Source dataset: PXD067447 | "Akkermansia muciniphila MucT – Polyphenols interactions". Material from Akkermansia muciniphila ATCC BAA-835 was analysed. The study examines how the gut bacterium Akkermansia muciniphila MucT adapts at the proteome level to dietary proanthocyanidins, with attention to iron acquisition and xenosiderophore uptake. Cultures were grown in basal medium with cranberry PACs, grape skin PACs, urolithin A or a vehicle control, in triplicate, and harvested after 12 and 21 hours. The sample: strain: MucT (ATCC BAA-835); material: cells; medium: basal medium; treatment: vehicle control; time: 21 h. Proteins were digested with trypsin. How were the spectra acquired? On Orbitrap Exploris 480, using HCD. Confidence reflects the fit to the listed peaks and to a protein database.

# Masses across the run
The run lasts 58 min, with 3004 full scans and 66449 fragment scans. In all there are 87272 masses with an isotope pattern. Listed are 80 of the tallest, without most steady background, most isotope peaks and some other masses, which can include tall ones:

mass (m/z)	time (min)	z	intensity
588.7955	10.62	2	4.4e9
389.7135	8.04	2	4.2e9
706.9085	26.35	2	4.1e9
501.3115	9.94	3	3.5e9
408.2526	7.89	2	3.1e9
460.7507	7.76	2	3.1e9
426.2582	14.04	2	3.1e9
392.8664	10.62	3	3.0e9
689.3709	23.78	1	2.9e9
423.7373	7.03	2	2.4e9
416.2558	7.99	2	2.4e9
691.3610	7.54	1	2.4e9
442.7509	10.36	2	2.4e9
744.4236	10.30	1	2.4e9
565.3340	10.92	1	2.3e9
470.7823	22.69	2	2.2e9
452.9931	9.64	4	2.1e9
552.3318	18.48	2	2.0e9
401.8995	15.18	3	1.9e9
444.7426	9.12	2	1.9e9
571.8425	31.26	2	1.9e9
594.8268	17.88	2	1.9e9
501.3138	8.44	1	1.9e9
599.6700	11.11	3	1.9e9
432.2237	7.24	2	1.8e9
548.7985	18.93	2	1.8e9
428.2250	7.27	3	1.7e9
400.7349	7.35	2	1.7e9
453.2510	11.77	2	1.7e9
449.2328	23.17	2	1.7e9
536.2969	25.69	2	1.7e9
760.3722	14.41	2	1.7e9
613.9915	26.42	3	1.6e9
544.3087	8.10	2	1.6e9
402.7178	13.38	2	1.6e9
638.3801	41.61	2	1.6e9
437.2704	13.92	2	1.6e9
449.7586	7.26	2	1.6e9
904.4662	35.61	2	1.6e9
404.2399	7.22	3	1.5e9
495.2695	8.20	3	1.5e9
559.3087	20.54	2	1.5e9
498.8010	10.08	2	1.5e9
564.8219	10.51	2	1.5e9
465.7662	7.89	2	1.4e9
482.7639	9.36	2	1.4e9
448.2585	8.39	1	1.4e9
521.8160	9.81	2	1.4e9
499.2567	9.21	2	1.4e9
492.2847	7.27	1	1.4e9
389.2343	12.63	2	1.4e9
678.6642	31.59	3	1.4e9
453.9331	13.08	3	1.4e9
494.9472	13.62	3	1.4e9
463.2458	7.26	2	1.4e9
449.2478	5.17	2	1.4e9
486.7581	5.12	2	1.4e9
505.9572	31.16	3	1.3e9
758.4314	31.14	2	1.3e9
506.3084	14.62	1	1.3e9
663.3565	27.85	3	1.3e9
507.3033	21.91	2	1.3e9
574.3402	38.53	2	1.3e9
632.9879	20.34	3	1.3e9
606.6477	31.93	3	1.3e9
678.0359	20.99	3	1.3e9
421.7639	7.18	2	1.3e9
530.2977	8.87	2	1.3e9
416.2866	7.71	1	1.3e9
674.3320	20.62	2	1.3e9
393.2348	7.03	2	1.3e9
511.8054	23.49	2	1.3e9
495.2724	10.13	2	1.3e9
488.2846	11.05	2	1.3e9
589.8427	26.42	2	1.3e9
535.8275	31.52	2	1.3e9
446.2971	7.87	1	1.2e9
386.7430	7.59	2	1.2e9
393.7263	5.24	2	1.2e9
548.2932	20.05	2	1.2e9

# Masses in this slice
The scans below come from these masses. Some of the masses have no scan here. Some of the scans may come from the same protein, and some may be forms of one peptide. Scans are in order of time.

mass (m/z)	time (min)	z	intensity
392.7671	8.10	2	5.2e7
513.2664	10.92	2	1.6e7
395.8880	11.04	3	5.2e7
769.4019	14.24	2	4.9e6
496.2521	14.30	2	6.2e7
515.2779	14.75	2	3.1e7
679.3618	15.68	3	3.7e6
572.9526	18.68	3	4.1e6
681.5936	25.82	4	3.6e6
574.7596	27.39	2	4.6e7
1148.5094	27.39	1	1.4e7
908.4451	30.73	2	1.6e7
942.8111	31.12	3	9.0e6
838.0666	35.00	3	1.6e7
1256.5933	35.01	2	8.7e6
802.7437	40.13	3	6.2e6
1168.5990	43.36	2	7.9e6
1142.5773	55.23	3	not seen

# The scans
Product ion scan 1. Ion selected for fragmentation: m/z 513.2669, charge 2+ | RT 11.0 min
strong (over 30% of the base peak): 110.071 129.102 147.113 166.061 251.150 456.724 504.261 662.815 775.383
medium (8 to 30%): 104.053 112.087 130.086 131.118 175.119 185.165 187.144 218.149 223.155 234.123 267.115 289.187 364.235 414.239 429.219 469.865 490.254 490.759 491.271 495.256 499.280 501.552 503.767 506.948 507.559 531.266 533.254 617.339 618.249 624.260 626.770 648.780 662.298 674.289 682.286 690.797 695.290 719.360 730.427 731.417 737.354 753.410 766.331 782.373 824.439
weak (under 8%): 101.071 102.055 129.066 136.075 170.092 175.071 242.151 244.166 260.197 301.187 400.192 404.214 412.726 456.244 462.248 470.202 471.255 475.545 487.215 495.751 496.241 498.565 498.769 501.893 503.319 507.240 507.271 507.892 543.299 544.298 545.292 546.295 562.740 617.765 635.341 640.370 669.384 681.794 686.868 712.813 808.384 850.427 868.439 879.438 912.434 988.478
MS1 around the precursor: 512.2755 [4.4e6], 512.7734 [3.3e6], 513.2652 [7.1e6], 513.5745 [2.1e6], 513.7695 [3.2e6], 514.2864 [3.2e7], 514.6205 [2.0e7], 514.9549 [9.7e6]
Leading candidate: IHLEEDAAK (prob. 0.99)
Ion assignments:
ion	m/z
y1	147.113
y2	218.149
y3	289.187
y4	404.214
y5	533.254
y6	662.298
y7	775.383
y8	912.434
y8++	456.724
b2	251.150
b3	364.235
b7	808.384
y1-H2O	129.102
y1-NH3	130.086
a2	223.155
parent-H2O++	504.261
immonium E	102.055
immonium H	110.071

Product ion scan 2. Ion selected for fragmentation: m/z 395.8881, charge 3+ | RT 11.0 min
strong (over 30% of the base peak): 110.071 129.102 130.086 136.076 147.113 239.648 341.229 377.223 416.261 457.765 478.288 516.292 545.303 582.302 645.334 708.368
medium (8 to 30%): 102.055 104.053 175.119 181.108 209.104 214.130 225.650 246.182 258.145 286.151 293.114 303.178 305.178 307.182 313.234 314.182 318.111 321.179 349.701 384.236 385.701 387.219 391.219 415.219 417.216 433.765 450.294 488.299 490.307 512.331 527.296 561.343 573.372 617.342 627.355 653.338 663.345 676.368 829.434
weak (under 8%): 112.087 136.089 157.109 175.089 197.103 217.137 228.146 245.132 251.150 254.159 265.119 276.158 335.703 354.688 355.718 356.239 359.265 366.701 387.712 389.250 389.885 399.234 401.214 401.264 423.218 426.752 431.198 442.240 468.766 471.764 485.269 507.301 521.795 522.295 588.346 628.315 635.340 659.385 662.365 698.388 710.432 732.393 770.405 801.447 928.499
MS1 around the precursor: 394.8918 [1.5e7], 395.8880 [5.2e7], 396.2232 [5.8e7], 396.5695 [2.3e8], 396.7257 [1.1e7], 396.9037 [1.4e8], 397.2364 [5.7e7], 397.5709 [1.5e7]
Leading candidate: RALHYEIQR (prob. 0.99)
Ion assignments:
ion	m/z
y1	175.119
y2	303.178
y3	416.261
y4	545.303
y5	708.368
y5++	354.688
y6++	423.218
b2	228.146
b3	341.229
b4	478.288
b4++	239.648
b5++	321.179
b6++	385.701
b7++	442.240
y1-H2O	157.109
y2-NH3	286.151
y3-NH3	399.234
y4-H2O	527.296
a3	313.234
a4	450.294
parent-H2O+++	389.885
immonium E	102.055
immonium H	110.071
immonium R-NH3	112.087
immonium Y	136.076
Probably mixed in: GRIGKDAMIVK (3+), giving y1 147.113, b2 214.130, y2 246.182, y3 359.265, b4 384.236, y4 490.307, b5 512.331, y5 561.343, b6 627.355, y6 676.368, b8 829.434

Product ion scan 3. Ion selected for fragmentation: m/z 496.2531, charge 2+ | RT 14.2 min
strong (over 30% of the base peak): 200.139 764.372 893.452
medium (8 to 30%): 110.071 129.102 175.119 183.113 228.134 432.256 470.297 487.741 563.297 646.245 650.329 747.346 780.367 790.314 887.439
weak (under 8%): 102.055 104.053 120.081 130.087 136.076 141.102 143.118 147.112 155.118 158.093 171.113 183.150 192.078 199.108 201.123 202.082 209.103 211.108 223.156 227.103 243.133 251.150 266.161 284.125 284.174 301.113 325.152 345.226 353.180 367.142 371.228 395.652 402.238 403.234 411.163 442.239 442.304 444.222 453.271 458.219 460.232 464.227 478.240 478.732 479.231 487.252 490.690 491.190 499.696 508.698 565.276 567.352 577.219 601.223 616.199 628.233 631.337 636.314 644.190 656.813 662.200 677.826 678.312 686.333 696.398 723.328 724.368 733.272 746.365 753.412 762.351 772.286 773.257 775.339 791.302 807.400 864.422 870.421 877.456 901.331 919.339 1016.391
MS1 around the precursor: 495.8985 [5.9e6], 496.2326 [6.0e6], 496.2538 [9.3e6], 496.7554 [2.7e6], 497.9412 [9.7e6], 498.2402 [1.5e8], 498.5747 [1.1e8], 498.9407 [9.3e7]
Leading candidate: NINSMSAVR (prob. 0.50); or NLNSMSAVR (prob. 0.50)
Mass alone cannot separate the I and L versions.
Ion assignments (top candidate):
ion	m/z
y1	175.119
y3	345.226
y4	432.256
y5	563.297
y6	650.329
y7	764.372
y8	877.456
b2	228.134
y1-NH3	158.093
y7-H2O	746.365
y7-NH3	747.346
b2-NH3	211.108
b3-NH3	325.152
a2	200.139
parent-H2O++	487.252
parent-NH3++	487.741
int(AV-CO)	143.118
int(AV)	171.113
int(NS)	202.082
immonium M	104.053

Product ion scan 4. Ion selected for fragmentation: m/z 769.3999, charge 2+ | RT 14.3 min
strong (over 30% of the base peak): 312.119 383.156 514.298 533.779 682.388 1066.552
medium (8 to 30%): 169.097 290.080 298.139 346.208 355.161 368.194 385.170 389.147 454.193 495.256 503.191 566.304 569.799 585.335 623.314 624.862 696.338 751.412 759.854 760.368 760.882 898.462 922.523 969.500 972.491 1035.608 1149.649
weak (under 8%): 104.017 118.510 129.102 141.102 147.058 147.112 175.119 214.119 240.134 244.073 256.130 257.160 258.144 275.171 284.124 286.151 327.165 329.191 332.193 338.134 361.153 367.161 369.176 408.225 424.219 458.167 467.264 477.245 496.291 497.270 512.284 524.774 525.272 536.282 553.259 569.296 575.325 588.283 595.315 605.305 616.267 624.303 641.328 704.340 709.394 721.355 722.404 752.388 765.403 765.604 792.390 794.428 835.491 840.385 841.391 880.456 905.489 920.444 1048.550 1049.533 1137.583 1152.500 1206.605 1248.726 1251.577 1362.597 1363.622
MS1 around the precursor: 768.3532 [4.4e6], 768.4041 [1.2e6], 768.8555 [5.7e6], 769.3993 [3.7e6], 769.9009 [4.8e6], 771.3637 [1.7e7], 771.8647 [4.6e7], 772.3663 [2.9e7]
Leading candidate: C[Propionamide]DVNISLRPHGQK (prob. 0.70)
Ion assignments:
ion	m/z
y1	147.112
y2	275.171
y3	332.193
y5	566.304
y6	722.404
y7	835.491
y8	922.523
y9	1035.608
y10	1149.649
y10++	575.325
y11	1248.726
y11++	624.862
b2	290.080
b3	389.147
b4	503.191
b5	616.267
b8	972.491
b10	1206.605
b12++	696.338
y1-H2O	129.102
y2-H2O	257.160
y2-NH3	258.144
y8-NH3	905.489
b11-H2O++	623.314
a1	147.058
a3	361.153
a5	588.283
parent-NH3++	760.882

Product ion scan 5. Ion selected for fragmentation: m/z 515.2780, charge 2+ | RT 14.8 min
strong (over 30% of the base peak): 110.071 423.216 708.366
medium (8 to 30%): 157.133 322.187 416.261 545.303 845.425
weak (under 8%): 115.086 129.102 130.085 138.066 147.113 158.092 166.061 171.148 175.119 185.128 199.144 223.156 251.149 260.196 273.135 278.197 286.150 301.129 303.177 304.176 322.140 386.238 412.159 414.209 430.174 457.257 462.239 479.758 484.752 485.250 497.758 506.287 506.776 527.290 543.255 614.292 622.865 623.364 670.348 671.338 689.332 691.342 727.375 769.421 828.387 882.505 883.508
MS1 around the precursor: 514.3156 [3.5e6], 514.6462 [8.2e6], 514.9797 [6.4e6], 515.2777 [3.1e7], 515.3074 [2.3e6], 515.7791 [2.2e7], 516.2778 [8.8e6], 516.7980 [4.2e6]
Compared with scan 2, this peptide measures about 156.10 Da lighter. Shared peaks include that scan's y1, y2, y3, y4, y5 and y6++. Moved by the same mass: that scan's b3 to 185.128 (b2 here), b4 to 322.187 (b3 here).
Leading candidate: ALHYEIQR (prob. 0.99)
Ion assignments:
ion	m/z
y1	175.119
y2	303.177
y3	416.261
y4	545.303
y5	708.366
y6	845.425
y6++	423.216
y7++	479.758
b2	185.128
b3	322.187
b4	485.250
b5	614.292
b6	727.375
y1-NH3	158.092
y2-NH3	286.150
y4-H2O	527.290
y5-NH3	691.342
y6-H2O++	414.209
b3-H2O	304.176
a2	157.133
a4	457.257
int(LH-CO)	223.156
int(LH)	251.149
int(HY-CO)	273.135
int(HY)	301.129
int(HYE-H2O)	412.159
int(HYE)	430.174
int(LHYE)	543.255
immonium H	110.071

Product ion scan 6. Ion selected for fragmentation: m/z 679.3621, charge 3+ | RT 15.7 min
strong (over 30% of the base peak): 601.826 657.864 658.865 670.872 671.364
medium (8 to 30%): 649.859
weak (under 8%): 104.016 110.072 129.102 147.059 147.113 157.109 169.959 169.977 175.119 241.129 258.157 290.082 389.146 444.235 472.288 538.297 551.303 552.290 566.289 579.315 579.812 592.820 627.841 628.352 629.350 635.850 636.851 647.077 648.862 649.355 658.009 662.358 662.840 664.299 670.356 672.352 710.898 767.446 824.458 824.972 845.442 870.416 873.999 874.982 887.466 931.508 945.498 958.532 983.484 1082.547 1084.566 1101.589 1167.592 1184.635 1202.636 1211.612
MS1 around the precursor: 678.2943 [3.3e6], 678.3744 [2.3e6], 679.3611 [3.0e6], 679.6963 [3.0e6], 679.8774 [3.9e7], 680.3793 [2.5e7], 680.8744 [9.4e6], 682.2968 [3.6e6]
Leading candidate: C[Propionamide]DVNISLRPHGQKELGAK (prob. 0.40)
Ion assignments:
ion	m/z
y1	147.113
y13++	710.898
y14++	767.446
y15++	824.458
y16++	873.999
y17++	931.508
b2	290.082
b3	389.146
b17++	945.498
y1-H2O	129.102
y12-NH3++	658.865
a1	147.059
immonium H	110.072

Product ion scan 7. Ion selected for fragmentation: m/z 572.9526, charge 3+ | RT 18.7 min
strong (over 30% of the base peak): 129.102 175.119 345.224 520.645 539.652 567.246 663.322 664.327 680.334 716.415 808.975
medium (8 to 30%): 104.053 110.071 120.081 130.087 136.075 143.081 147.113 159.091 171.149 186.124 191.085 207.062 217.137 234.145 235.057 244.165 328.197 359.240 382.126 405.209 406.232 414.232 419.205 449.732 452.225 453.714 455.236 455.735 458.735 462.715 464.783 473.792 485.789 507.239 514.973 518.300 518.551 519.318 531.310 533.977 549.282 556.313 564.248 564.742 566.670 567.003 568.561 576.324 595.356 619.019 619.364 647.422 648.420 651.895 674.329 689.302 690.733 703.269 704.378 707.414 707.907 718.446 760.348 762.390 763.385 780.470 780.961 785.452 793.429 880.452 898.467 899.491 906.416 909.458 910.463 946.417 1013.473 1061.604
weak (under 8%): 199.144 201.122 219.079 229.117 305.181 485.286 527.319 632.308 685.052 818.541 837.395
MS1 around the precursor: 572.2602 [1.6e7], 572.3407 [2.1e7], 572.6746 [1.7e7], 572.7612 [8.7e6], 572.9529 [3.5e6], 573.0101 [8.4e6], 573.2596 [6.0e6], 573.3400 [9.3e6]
Leading candidate: ITHHANYSLIDYNR (prob. 0.99)
Ion assignments:
ion	m/z
y1	175.119
y3	452.225
y4	567.246
y5	680.334
y6	793.429
y7	880.452
b6	674.329
b7	837.395
b7++	419.205
b8++	462.715
y5-NH3	663.322
b8-H2O	906.416
b8-H2O++	453.714
immonium H	110.071
immonium Y	136.075
Probably mixed in: VGKELKDQVAKLTASK (3+), giving y1 147.113, y2 234.145, y3 305.181, y4 406.232, b4 414.232, b5 527.319, y7 718.446

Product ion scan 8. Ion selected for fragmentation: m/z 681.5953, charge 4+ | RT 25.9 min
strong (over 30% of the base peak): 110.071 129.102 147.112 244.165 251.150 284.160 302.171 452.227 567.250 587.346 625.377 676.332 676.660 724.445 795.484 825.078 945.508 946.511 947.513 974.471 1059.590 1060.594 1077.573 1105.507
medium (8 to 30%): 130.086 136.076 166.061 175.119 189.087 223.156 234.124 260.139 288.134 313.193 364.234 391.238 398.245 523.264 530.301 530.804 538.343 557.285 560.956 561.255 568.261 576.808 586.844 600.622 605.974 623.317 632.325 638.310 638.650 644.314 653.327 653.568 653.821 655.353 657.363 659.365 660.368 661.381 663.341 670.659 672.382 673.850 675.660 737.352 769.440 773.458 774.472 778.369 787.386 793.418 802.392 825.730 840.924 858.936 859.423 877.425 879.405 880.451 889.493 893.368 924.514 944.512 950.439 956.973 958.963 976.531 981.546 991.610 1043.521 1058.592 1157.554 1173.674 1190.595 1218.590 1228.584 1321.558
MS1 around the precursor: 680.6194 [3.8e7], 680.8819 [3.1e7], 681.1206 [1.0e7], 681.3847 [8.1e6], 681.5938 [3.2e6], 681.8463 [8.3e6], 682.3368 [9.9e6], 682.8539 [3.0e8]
Against scan 7, this peptide measures about 1006.52 Da heavier. The peaks in common include scan 7's y1, y3, y4, y6 and y7.
Leading candidate: IHLEEDAAKITHHANYSLIDYNR (prob. 0.99)
Ion assignments:
ion	m/z
y1	175.119
y3	452.227
y4	567.250
y6	793.418
y7	880.451
y8	1043.521
y9	1157.554
y10	1228.584
y13++	802.392
y14++	858.936
y20+++	787.386
y21+++	825.078
b2	251.150
b3	364.234
b6	737.352
b8	879.405
b15++	840.924
b15+++	560.956
b17+++	644.314
b17-H2O++	956.973
a2	223.156
immonium H	110.071
immonium Y	136.076
Probably mixed in: KYDEELDGNGEAVSHLLR (3+), giving y4 538.343, y5 625.377, y6 724.445, y7 795.484, y9 981.546, b12 1321.558

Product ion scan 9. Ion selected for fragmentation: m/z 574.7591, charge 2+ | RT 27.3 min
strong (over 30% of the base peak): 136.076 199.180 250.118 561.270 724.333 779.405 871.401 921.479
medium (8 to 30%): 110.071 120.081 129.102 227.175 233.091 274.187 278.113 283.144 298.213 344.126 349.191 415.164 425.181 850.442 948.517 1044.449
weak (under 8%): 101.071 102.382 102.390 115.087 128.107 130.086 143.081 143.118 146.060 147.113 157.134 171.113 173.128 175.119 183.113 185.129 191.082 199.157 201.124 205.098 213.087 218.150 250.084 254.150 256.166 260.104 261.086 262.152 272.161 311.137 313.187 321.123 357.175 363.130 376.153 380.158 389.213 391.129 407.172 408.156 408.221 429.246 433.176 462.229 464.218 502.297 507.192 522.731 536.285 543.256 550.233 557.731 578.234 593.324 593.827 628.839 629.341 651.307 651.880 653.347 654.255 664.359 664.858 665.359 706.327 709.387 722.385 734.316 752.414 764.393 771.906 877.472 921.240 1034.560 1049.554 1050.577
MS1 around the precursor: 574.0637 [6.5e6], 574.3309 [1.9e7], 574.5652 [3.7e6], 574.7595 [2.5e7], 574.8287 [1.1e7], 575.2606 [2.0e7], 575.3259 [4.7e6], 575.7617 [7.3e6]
Leading candidate: NYFYPDMAK (prob. 0.99)
Ion assignments:
ion	m/z
y1	147.113
y2	218.150
y3	349.191
y4	464.218
y5	561.270
y6	724.333
y7	871.401
b2	278.113
b3	425.181
y1-H2O	129.102
y1-NH3	130.086
y2-NH3	201.124
y5-H2O	543.256
y6-H2O	706.327
b2-H2O	260.104
b2-NH3	261.086
b3-H2O	407.172
b3-NH3	408.156
a2	250.118
int(PDM)	344.126
int(YPD)	376.153
int(PDMA)	415.164
int(YPDM)	507.192
immonium F	120.081
immonium Y	136.076
Probably mixed in: IIAAGGYIDVR (2+), giving y1 175.119, b2 227.175, y2 274.187, b3 298.213, y3 389.213, y4 502.297, y5 665.359, y6 722.385, y7 779.405, y8 850.442, y9 921.479, y10 1034.560

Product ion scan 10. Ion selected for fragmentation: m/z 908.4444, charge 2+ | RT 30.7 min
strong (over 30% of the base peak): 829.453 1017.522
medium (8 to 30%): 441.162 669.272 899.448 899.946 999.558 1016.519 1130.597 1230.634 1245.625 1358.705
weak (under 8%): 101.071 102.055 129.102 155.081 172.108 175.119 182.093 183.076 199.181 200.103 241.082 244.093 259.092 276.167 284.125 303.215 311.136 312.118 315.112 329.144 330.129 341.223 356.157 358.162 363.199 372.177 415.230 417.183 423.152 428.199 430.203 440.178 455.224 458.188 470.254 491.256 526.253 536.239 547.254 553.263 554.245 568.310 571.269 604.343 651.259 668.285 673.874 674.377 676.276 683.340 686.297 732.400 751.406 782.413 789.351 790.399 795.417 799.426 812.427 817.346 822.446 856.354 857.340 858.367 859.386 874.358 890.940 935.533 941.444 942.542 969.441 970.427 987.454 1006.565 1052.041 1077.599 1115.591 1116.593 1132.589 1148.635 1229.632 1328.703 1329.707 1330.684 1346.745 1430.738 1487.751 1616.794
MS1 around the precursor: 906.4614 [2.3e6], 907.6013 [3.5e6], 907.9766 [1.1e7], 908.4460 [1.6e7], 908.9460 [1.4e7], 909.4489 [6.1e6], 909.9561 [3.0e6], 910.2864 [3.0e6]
Leading candidate: QAEELDMGIPQIQSTR (prob. 0.90)
Ion assignments:
ion	m/z
y1	175.119
y2	276.167
y3	363.199
y4	491.256
y5	604.343
y6	732.400
y7	829.453
y8	942.542
y9	999.558
y10	1130.597
y11	1245.625
y12	1358.705
y13	1487.751
y14	1616.794
b2	200.103
b3	329.144
b4	458.188
b5	571.269
b6	686.297
b7	817.346
b8	874.358
b9	987.454
y7-NH3	812.427
b2-H2O	182.093
b2-NH3	183.076
b3-H2O	311.136
b3-NH3	312.118
b4-H2O	440.178
b4-NH3	441.162
b5-H2O	553.263
b5-NH3	554.245
b6-H2O	668.285
b6-NH3	669.272
b8-H2O	856.354
b8-NH3	857.340
b9-H2O	969.441
b9-NH3	970.427
a1	101.071
a2	172.108
parent-H2O++	899.448
int(EE-H2O)	241.082
int(EE)	259.092
int(AEE)	330.129
int(ELD)	358.162
int(EEL)	372.177
int(LDMG)	417.183
immonium E	102.055
parent-H2O++ isotope	899.946
Probably mixed in: IASNTVNVPEGMLSGAVR (2+), giving b8 799.426, y10 1016.519, y11 1115.591, y12 1229.632, y13 1328.703

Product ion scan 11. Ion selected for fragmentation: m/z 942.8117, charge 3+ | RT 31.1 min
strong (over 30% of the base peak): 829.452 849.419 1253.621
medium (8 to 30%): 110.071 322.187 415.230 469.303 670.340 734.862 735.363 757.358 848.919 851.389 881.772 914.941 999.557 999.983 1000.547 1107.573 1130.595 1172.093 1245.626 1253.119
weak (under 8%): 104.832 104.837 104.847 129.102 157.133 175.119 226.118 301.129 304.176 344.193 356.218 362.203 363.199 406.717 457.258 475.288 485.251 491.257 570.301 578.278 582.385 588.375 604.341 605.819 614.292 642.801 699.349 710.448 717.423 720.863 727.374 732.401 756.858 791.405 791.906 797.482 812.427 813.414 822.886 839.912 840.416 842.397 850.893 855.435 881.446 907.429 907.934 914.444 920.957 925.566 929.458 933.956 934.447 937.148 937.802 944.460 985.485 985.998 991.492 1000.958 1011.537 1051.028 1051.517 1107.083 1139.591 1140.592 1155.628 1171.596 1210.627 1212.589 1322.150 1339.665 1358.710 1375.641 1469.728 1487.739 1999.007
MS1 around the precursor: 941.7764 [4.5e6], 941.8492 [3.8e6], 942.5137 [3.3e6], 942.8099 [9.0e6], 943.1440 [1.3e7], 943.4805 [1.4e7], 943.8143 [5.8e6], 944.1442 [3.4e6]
Compared with scan 10, this peptide measures about 1010.54 Da heavier. Shared peaks include that scan's y5, y6, y7, y9, y10, y11, y12 and y13. Shifted by that mass: scan 10's b2 to 1210.627 (b10 here), b3 to 1339.665 (b11 here).
Leading candidate: ALHYEIQRQAEELDMGIPQIQSTR (prob. 0.99)
Ion assignments:
ion	m/z
y1	175.119
y3	363.199
y4	491.257
y5	604.341
y6	732.401
y7	829.452
y7++	415.230
y9	999.557
y10	1130.595
y11	1245.626
y12	1358.710
y13	1487.739
y20++	1171.596
y21++	1253.119
b3	322.187
b4	485.251
b5	614.292
b6	727.374
b7	855.435
b8	1011.537
b9	1139.591
b9++	570.301
b10	1210.627
b10++	605.819
b11	1339.665
b11++	670.340
b12++	734.862
b13++	791.405
b14++	848.919
b15++	914.444
y7-NH3	812.427
y7-NH3++	406.717
b3-H2O	304.176
b14-H2O++	839.912
a2	157.133
a4	457.258
int(PQ)	226.118
int(HY)	301.129
immonium H	110.071
b12++ isotope	735.363
b13++ isotope	791.906
b14-H2O++ isotope	840.416
b14++ isotope	849.419
b15++ isotope	914.941
b9 isotope	1140.592
y20++ isotope	1172.093

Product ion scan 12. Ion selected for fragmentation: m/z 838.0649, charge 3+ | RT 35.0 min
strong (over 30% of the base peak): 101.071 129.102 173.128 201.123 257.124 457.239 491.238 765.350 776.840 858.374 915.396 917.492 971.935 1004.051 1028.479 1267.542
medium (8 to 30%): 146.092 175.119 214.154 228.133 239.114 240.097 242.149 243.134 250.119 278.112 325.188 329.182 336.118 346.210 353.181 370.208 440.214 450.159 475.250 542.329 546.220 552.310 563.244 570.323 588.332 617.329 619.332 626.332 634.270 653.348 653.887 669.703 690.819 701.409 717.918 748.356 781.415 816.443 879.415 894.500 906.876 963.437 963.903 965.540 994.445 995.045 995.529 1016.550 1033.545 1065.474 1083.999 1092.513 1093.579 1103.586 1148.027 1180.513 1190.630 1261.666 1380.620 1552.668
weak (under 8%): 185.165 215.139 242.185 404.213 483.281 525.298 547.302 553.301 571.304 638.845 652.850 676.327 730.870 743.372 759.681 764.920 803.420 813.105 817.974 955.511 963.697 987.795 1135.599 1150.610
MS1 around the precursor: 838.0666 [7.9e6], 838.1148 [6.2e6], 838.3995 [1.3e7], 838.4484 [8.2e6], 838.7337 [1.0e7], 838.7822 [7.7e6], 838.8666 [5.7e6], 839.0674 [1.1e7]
Leading candidate: SLQQILNYGDISDADMEKGQMR (prob. 0.99)
Ion assignments:
ion	m/z
y1	175.119
y4	491.238
y5	619.332
y7	879.415
y7++	440.214
y8	994.445
y9	1065.474
y10	1180.513
y11	1267.542
y11++	634.270
y12	1380.620
y12++	690.819
y14	1552.668
y14++	776.840
y15++	858.374
y16++	915.396
y17++	971.935
y18++	1028.479
y19++	1092.513
b2	201.123
b3	329.182
b4	457.239
b5	570.323
y16-NH3++	906.876
y17-NH3++	963.437
y19-NH3++	1083.999
y20-NH3++	1148.027
b5-H2O	552.310
b5-NH3	553.301
a2	173.128
a5	542.329
int(LQ-CO)	214.154
int(LN)	228.133
int(LQ)	242.149
int(NY-CO)	250.119
int(QQ)	257.124
int(NY)	278.112
int(YGD)	336.118
int(LQQ)	370.208
int(NYGD)	450.159
immonium Q	101.071
Probably mixed in: LEDGRPLLAQGTASSVTDLLAQEK (3+), giving b2 243.134, y3 404.213, y4 475.250, y5 588.332, b7 781.415, y7 816.443, b8 894.500, y8 917.492, b9 965.540, y11 1190.630, y12 1261.666

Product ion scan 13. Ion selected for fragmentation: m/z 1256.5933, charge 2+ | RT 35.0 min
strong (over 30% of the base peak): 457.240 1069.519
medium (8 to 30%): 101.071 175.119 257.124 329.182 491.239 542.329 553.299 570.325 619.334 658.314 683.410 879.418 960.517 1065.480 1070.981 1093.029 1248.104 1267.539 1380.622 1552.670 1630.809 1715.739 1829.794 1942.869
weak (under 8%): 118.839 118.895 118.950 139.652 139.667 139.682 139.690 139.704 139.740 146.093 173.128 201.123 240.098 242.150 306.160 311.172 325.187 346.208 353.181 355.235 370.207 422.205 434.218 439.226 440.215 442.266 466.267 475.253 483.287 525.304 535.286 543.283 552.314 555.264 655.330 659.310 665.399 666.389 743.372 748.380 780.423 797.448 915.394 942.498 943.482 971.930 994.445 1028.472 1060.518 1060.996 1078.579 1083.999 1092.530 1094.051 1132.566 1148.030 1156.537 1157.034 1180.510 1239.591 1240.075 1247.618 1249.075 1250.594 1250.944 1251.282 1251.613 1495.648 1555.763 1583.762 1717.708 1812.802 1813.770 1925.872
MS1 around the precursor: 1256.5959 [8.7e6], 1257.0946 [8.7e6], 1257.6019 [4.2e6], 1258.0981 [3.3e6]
The same neutral mass as scan 12, at another charge and at about the same time. Shared peaks include scan 12's y9, y10, y11, y12, y14, y16++, y17++ and y18++.
Leading candidate: SLQQILNYGDISDADMEKGQMR (prob. 0.99)
Ion assignments:
ion	m/z
y1	175.119
y2	306.160
y3	434.218
y4	491.239
y5	619.334
y6	748.380
y7	879.418
y8	994.445
y9	1065.480
y10	1180.510
y11	1267.539
y12	1380.622
y13	1495.648
y14	1552.670
y15	1715.739
y16	1829.794
y16++	915.394
y17	1942.869
y17++	971.930
y18++	1028.472
y20++	1156.537
b2	201.123
b3	329.182
b4	457.240
b5	570.325
b6	683.410
b7	797.448
b8	960.517
b10	1132.566
y19-NH3++	1083.999
y20-NH3++	1148.030
b3-H2O	311.172
b4-H2O	439.226
b4-NH3	440.215
b5-H2O	552.314
b5-NH3	553.299
b6-H2O	665.399
b6-NH3	666.389
b7-NH3	780.423
b8-H2O	942.498
b8-NH3	943.482
a2	173.128
a5	542.329
int(LQ)	242.150
int(QQ)	257.124
int(QIL)	355.235
int(LQQ)	370.207
immonium Q	101.071
y20++ isotope	1157.034
Probably mixed in: SLRADDQPYLGIVSDPRWDGEGVMIGGVEAGSGAHR (3+), giving y7 655.330, b6 658.314, y17 1583.762, b15 1630.809

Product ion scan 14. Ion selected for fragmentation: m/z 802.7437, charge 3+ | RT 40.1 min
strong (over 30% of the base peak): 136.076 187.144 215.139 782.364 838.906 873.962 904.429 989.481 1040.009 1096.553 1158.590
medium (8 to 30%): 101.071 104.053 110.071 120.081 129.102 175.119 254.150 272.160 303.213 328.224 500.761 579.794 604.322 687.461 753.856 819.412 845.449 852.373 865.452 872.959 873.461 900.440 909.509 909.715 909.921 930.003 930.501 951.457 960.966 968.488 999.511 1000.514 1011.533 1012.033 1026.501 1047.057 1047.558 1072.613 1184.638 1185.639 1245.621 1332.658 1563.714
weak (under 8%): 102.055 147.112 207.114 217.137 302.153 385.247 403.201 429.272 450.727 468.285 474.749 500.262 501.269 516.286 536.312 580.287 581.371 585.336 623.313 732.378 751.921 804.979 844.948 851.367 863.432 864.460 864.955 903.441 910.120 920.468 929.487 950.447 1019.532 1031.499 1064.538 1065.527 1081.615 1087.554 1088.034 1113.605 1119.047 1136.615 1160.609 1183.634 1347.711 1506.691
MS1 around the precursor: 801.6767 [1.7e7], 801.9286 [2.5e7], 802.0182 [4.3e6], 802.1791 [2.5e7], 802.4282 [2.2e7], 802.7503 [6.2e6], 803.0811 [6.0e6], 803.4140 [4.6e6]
Leading candidate: TLLTGLMLGC[Propionamide]SSPEISQWDRK (prob. 0.90)
Ion assignments:
ion	m/z
y1	147.112
y2	303.213
y4	604.322
y5	732.378
y6	819.412
y9	1158.590
y9++	579.794
y10	1245.621
y10++	623.313
y11	1332.658
y12	1506.691
y12++	753.856
y13	1563.714
y13++	782.364
y14++	838.906
y15++	904.429
y16++	960.966
y17++	989.481
y18++	1040.009
y19++	1096.553
b2	215.139
b3	328.224
b4	429.272
y1-H2O	129.102
y18-NH3++	1031.499
y19-H2O++	1087.554
y19-NH3++	1088.034
b5-H2O	468.285
b6-H2O	581.371
a2	187.144
int(LTG-H2O)	254.150
int(LTG)	272.160
int(GLM)	302.153
int(LLTG)	385.247
int(TGLM)	403.201
immonium Q	101.071
immonium E	102.055
immonium M	104.053

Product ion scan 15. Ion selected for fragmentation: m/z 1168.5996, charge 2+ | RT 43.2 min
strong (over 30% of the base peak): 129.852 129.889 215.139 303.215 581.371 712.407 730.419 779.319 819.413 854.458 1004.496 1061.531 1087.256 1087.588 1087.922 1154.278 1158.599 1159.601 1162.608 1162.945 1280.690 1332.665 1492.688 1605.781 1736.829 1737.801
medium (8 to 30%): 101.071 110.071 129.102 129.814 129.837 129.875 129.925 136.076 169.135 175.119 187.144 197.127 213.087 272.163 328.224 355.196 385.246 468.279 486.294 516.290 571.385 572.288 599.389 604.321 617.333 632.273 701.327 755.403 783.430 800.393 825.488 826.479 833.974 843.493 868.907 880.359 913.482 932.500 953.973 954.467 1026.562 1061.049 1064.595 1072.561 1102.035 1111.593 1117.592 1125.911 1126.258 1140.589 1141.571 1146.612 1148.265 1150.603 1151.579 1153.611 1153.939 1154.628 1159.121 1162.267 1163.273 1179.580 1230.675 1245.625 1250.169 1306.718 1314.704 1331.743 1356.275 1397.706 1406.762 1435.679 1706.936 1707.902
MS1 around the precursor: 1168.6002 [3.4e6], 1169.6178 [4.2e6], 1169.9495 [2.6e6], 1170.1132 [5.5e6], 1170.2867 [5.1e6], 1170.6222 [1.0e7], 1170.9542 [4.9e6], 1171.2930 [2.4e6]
Leading candidate: TLLTGLMLGCSSPEISQWDRK isolated at M+1 (prob. 0.99)
Ion assignments:
ion	m/z
y2	303.215
y4	604.321
y6	819.413
y7	932.500
y8	1061.531
y9	1158.599
y10	1245.625
y11	1332.665
y12	1435.679
y13	1492.688
y14	1605.781
y15	1736.829
y15++	868.907
y17++	953.973
y18++	1004.496
b2	215.139
b3	328.224
b5	486.294
b7	730.419
b8	843.493
y1-H2O	129.102
y9-H2O	1140.589
y9-NH3	1141.571
b2-H2O	197.127
b5-H2O	468.279
b6-H2O	581.371
b7-H2O	712.407
b8-H2O	825.488
b11-H2O	1072.561
a2	187.144
parent-NH3++	1159.601
int(LTG)	272.163
int(LLTG)	385.246
immonium Q	101.071
y17++ isotope	954.467

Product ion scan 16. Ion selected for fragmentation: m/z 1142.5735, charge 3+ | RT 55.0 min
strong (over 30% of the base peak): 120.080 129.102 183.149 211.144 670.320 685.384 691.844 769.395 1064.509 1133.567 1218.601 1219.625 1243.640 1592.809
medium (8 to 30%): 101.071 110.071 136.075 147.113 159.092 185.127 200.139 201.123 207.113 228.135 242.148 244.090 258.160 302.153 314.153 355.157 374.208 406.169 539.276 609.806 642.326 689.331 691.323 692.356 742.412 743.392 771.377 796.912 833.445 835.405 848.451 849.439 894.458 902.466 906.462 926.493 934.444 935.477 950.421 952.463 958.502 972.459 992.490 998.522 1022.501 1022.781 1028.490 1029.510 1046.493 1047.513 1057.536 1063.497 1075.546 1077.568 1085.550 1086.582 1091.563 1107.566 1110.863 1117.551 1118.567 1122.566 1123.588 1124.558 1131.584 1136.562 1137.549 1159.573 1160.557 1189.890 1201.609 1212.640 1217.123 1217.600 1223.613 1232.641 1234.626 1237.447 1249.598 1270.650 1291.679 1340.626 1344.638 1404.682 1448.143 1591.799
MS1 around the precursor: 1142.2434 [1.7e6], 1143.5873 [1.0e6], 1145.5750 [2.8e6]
Leading candidate: NYQTSQLDLPLCLGGEVPLYPWSYPNDVIK isolated at M+3 (prob. 0.90)
Ion assignments:
ion	m/z
y1	147.113
y6	685.384
y7	848.451
y8	935.477
y10	1218.601
y10++	609.806
y13	1591.799
y19++	1075.546
b3	406.169
b7	835.405
b8	950.421
b9	1063.497
b10	1160.557
y1-H2O	129.102
y10-NH3	1201.609
y17-H2O++	958.502
b9-NH3	1046.493
int(LGG)	228.135
int(GGE)	244.090
int(PLC)	314.153
int(PLY)	374.208
int(PNDVI)	539.276
immonium Q	101.071
immonium Y	136.075
immonium W	159.092
b9 isotope	1064.509
y13 isotope	1592.809

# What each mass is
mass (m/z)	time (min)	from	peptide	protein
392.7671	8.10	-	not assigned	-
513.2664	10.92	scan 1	IHLEEDAAK	gatB
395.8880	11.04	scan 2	RALHYEIQR	gatB
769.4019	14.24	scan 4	C[Propionamide]DVNISLRPHGQK (uncertain)	gatB, if the peptide is right
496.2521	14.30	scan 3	NINSMSAVR (I or L uncertain)	gatB
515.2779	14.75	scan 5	ALHYEIQR	gatB
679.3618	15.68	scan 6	C[Propionamide]DVNISLRPHGQKELGAK (only a guess)	gatB, if the peptide is right
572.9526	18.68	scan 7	ITHHANYSLIDYNR	gatB
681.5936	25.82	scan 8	IHLEEDAAKITHHANYSLIDYNR	gatB
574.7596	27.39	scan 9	NYFYPDMAK	gatB
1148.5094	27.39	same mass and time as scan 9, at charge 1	NYFYPDMAK	gatB
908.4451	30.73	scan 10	QAEELDMGIPQIQSTR	gatB
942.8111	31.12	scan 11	ALHYEIQRQAEELDMGIPQIQSTR	gatB
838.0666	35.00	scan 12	SLQQILNYGDISDADMEKGQMR	gatB
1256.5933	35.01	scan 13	SLQQILNYGDISDADMEKGQMR	gatB
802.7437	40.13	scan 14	TLLTGLMLGC[Propionamide]SSPEISQWDRK	gatB
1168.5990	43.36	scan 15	TLLTGLMLGCSSPEISQWDRK isolated at M+1	gatB
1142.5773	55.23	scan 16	NYQTSQLDLPLCLGGEVPLYPWSYPNDVIK isolated at M+3	gatB

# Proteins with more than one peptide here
- Scans 1, 2, 3, 5, 7, 8, 9, 10, 11, 12, 13, 14, 15 and 16: 12 peptides of Aspartyl/glutamyl-tRNA(Asn/Gln) amidotransferase subunit B (gatB, B2UMA7). These scans cover residues 62-121, 135-157, 183-204 and 227-260 of its 488 residues. Scans 4 and 6 may belong here too.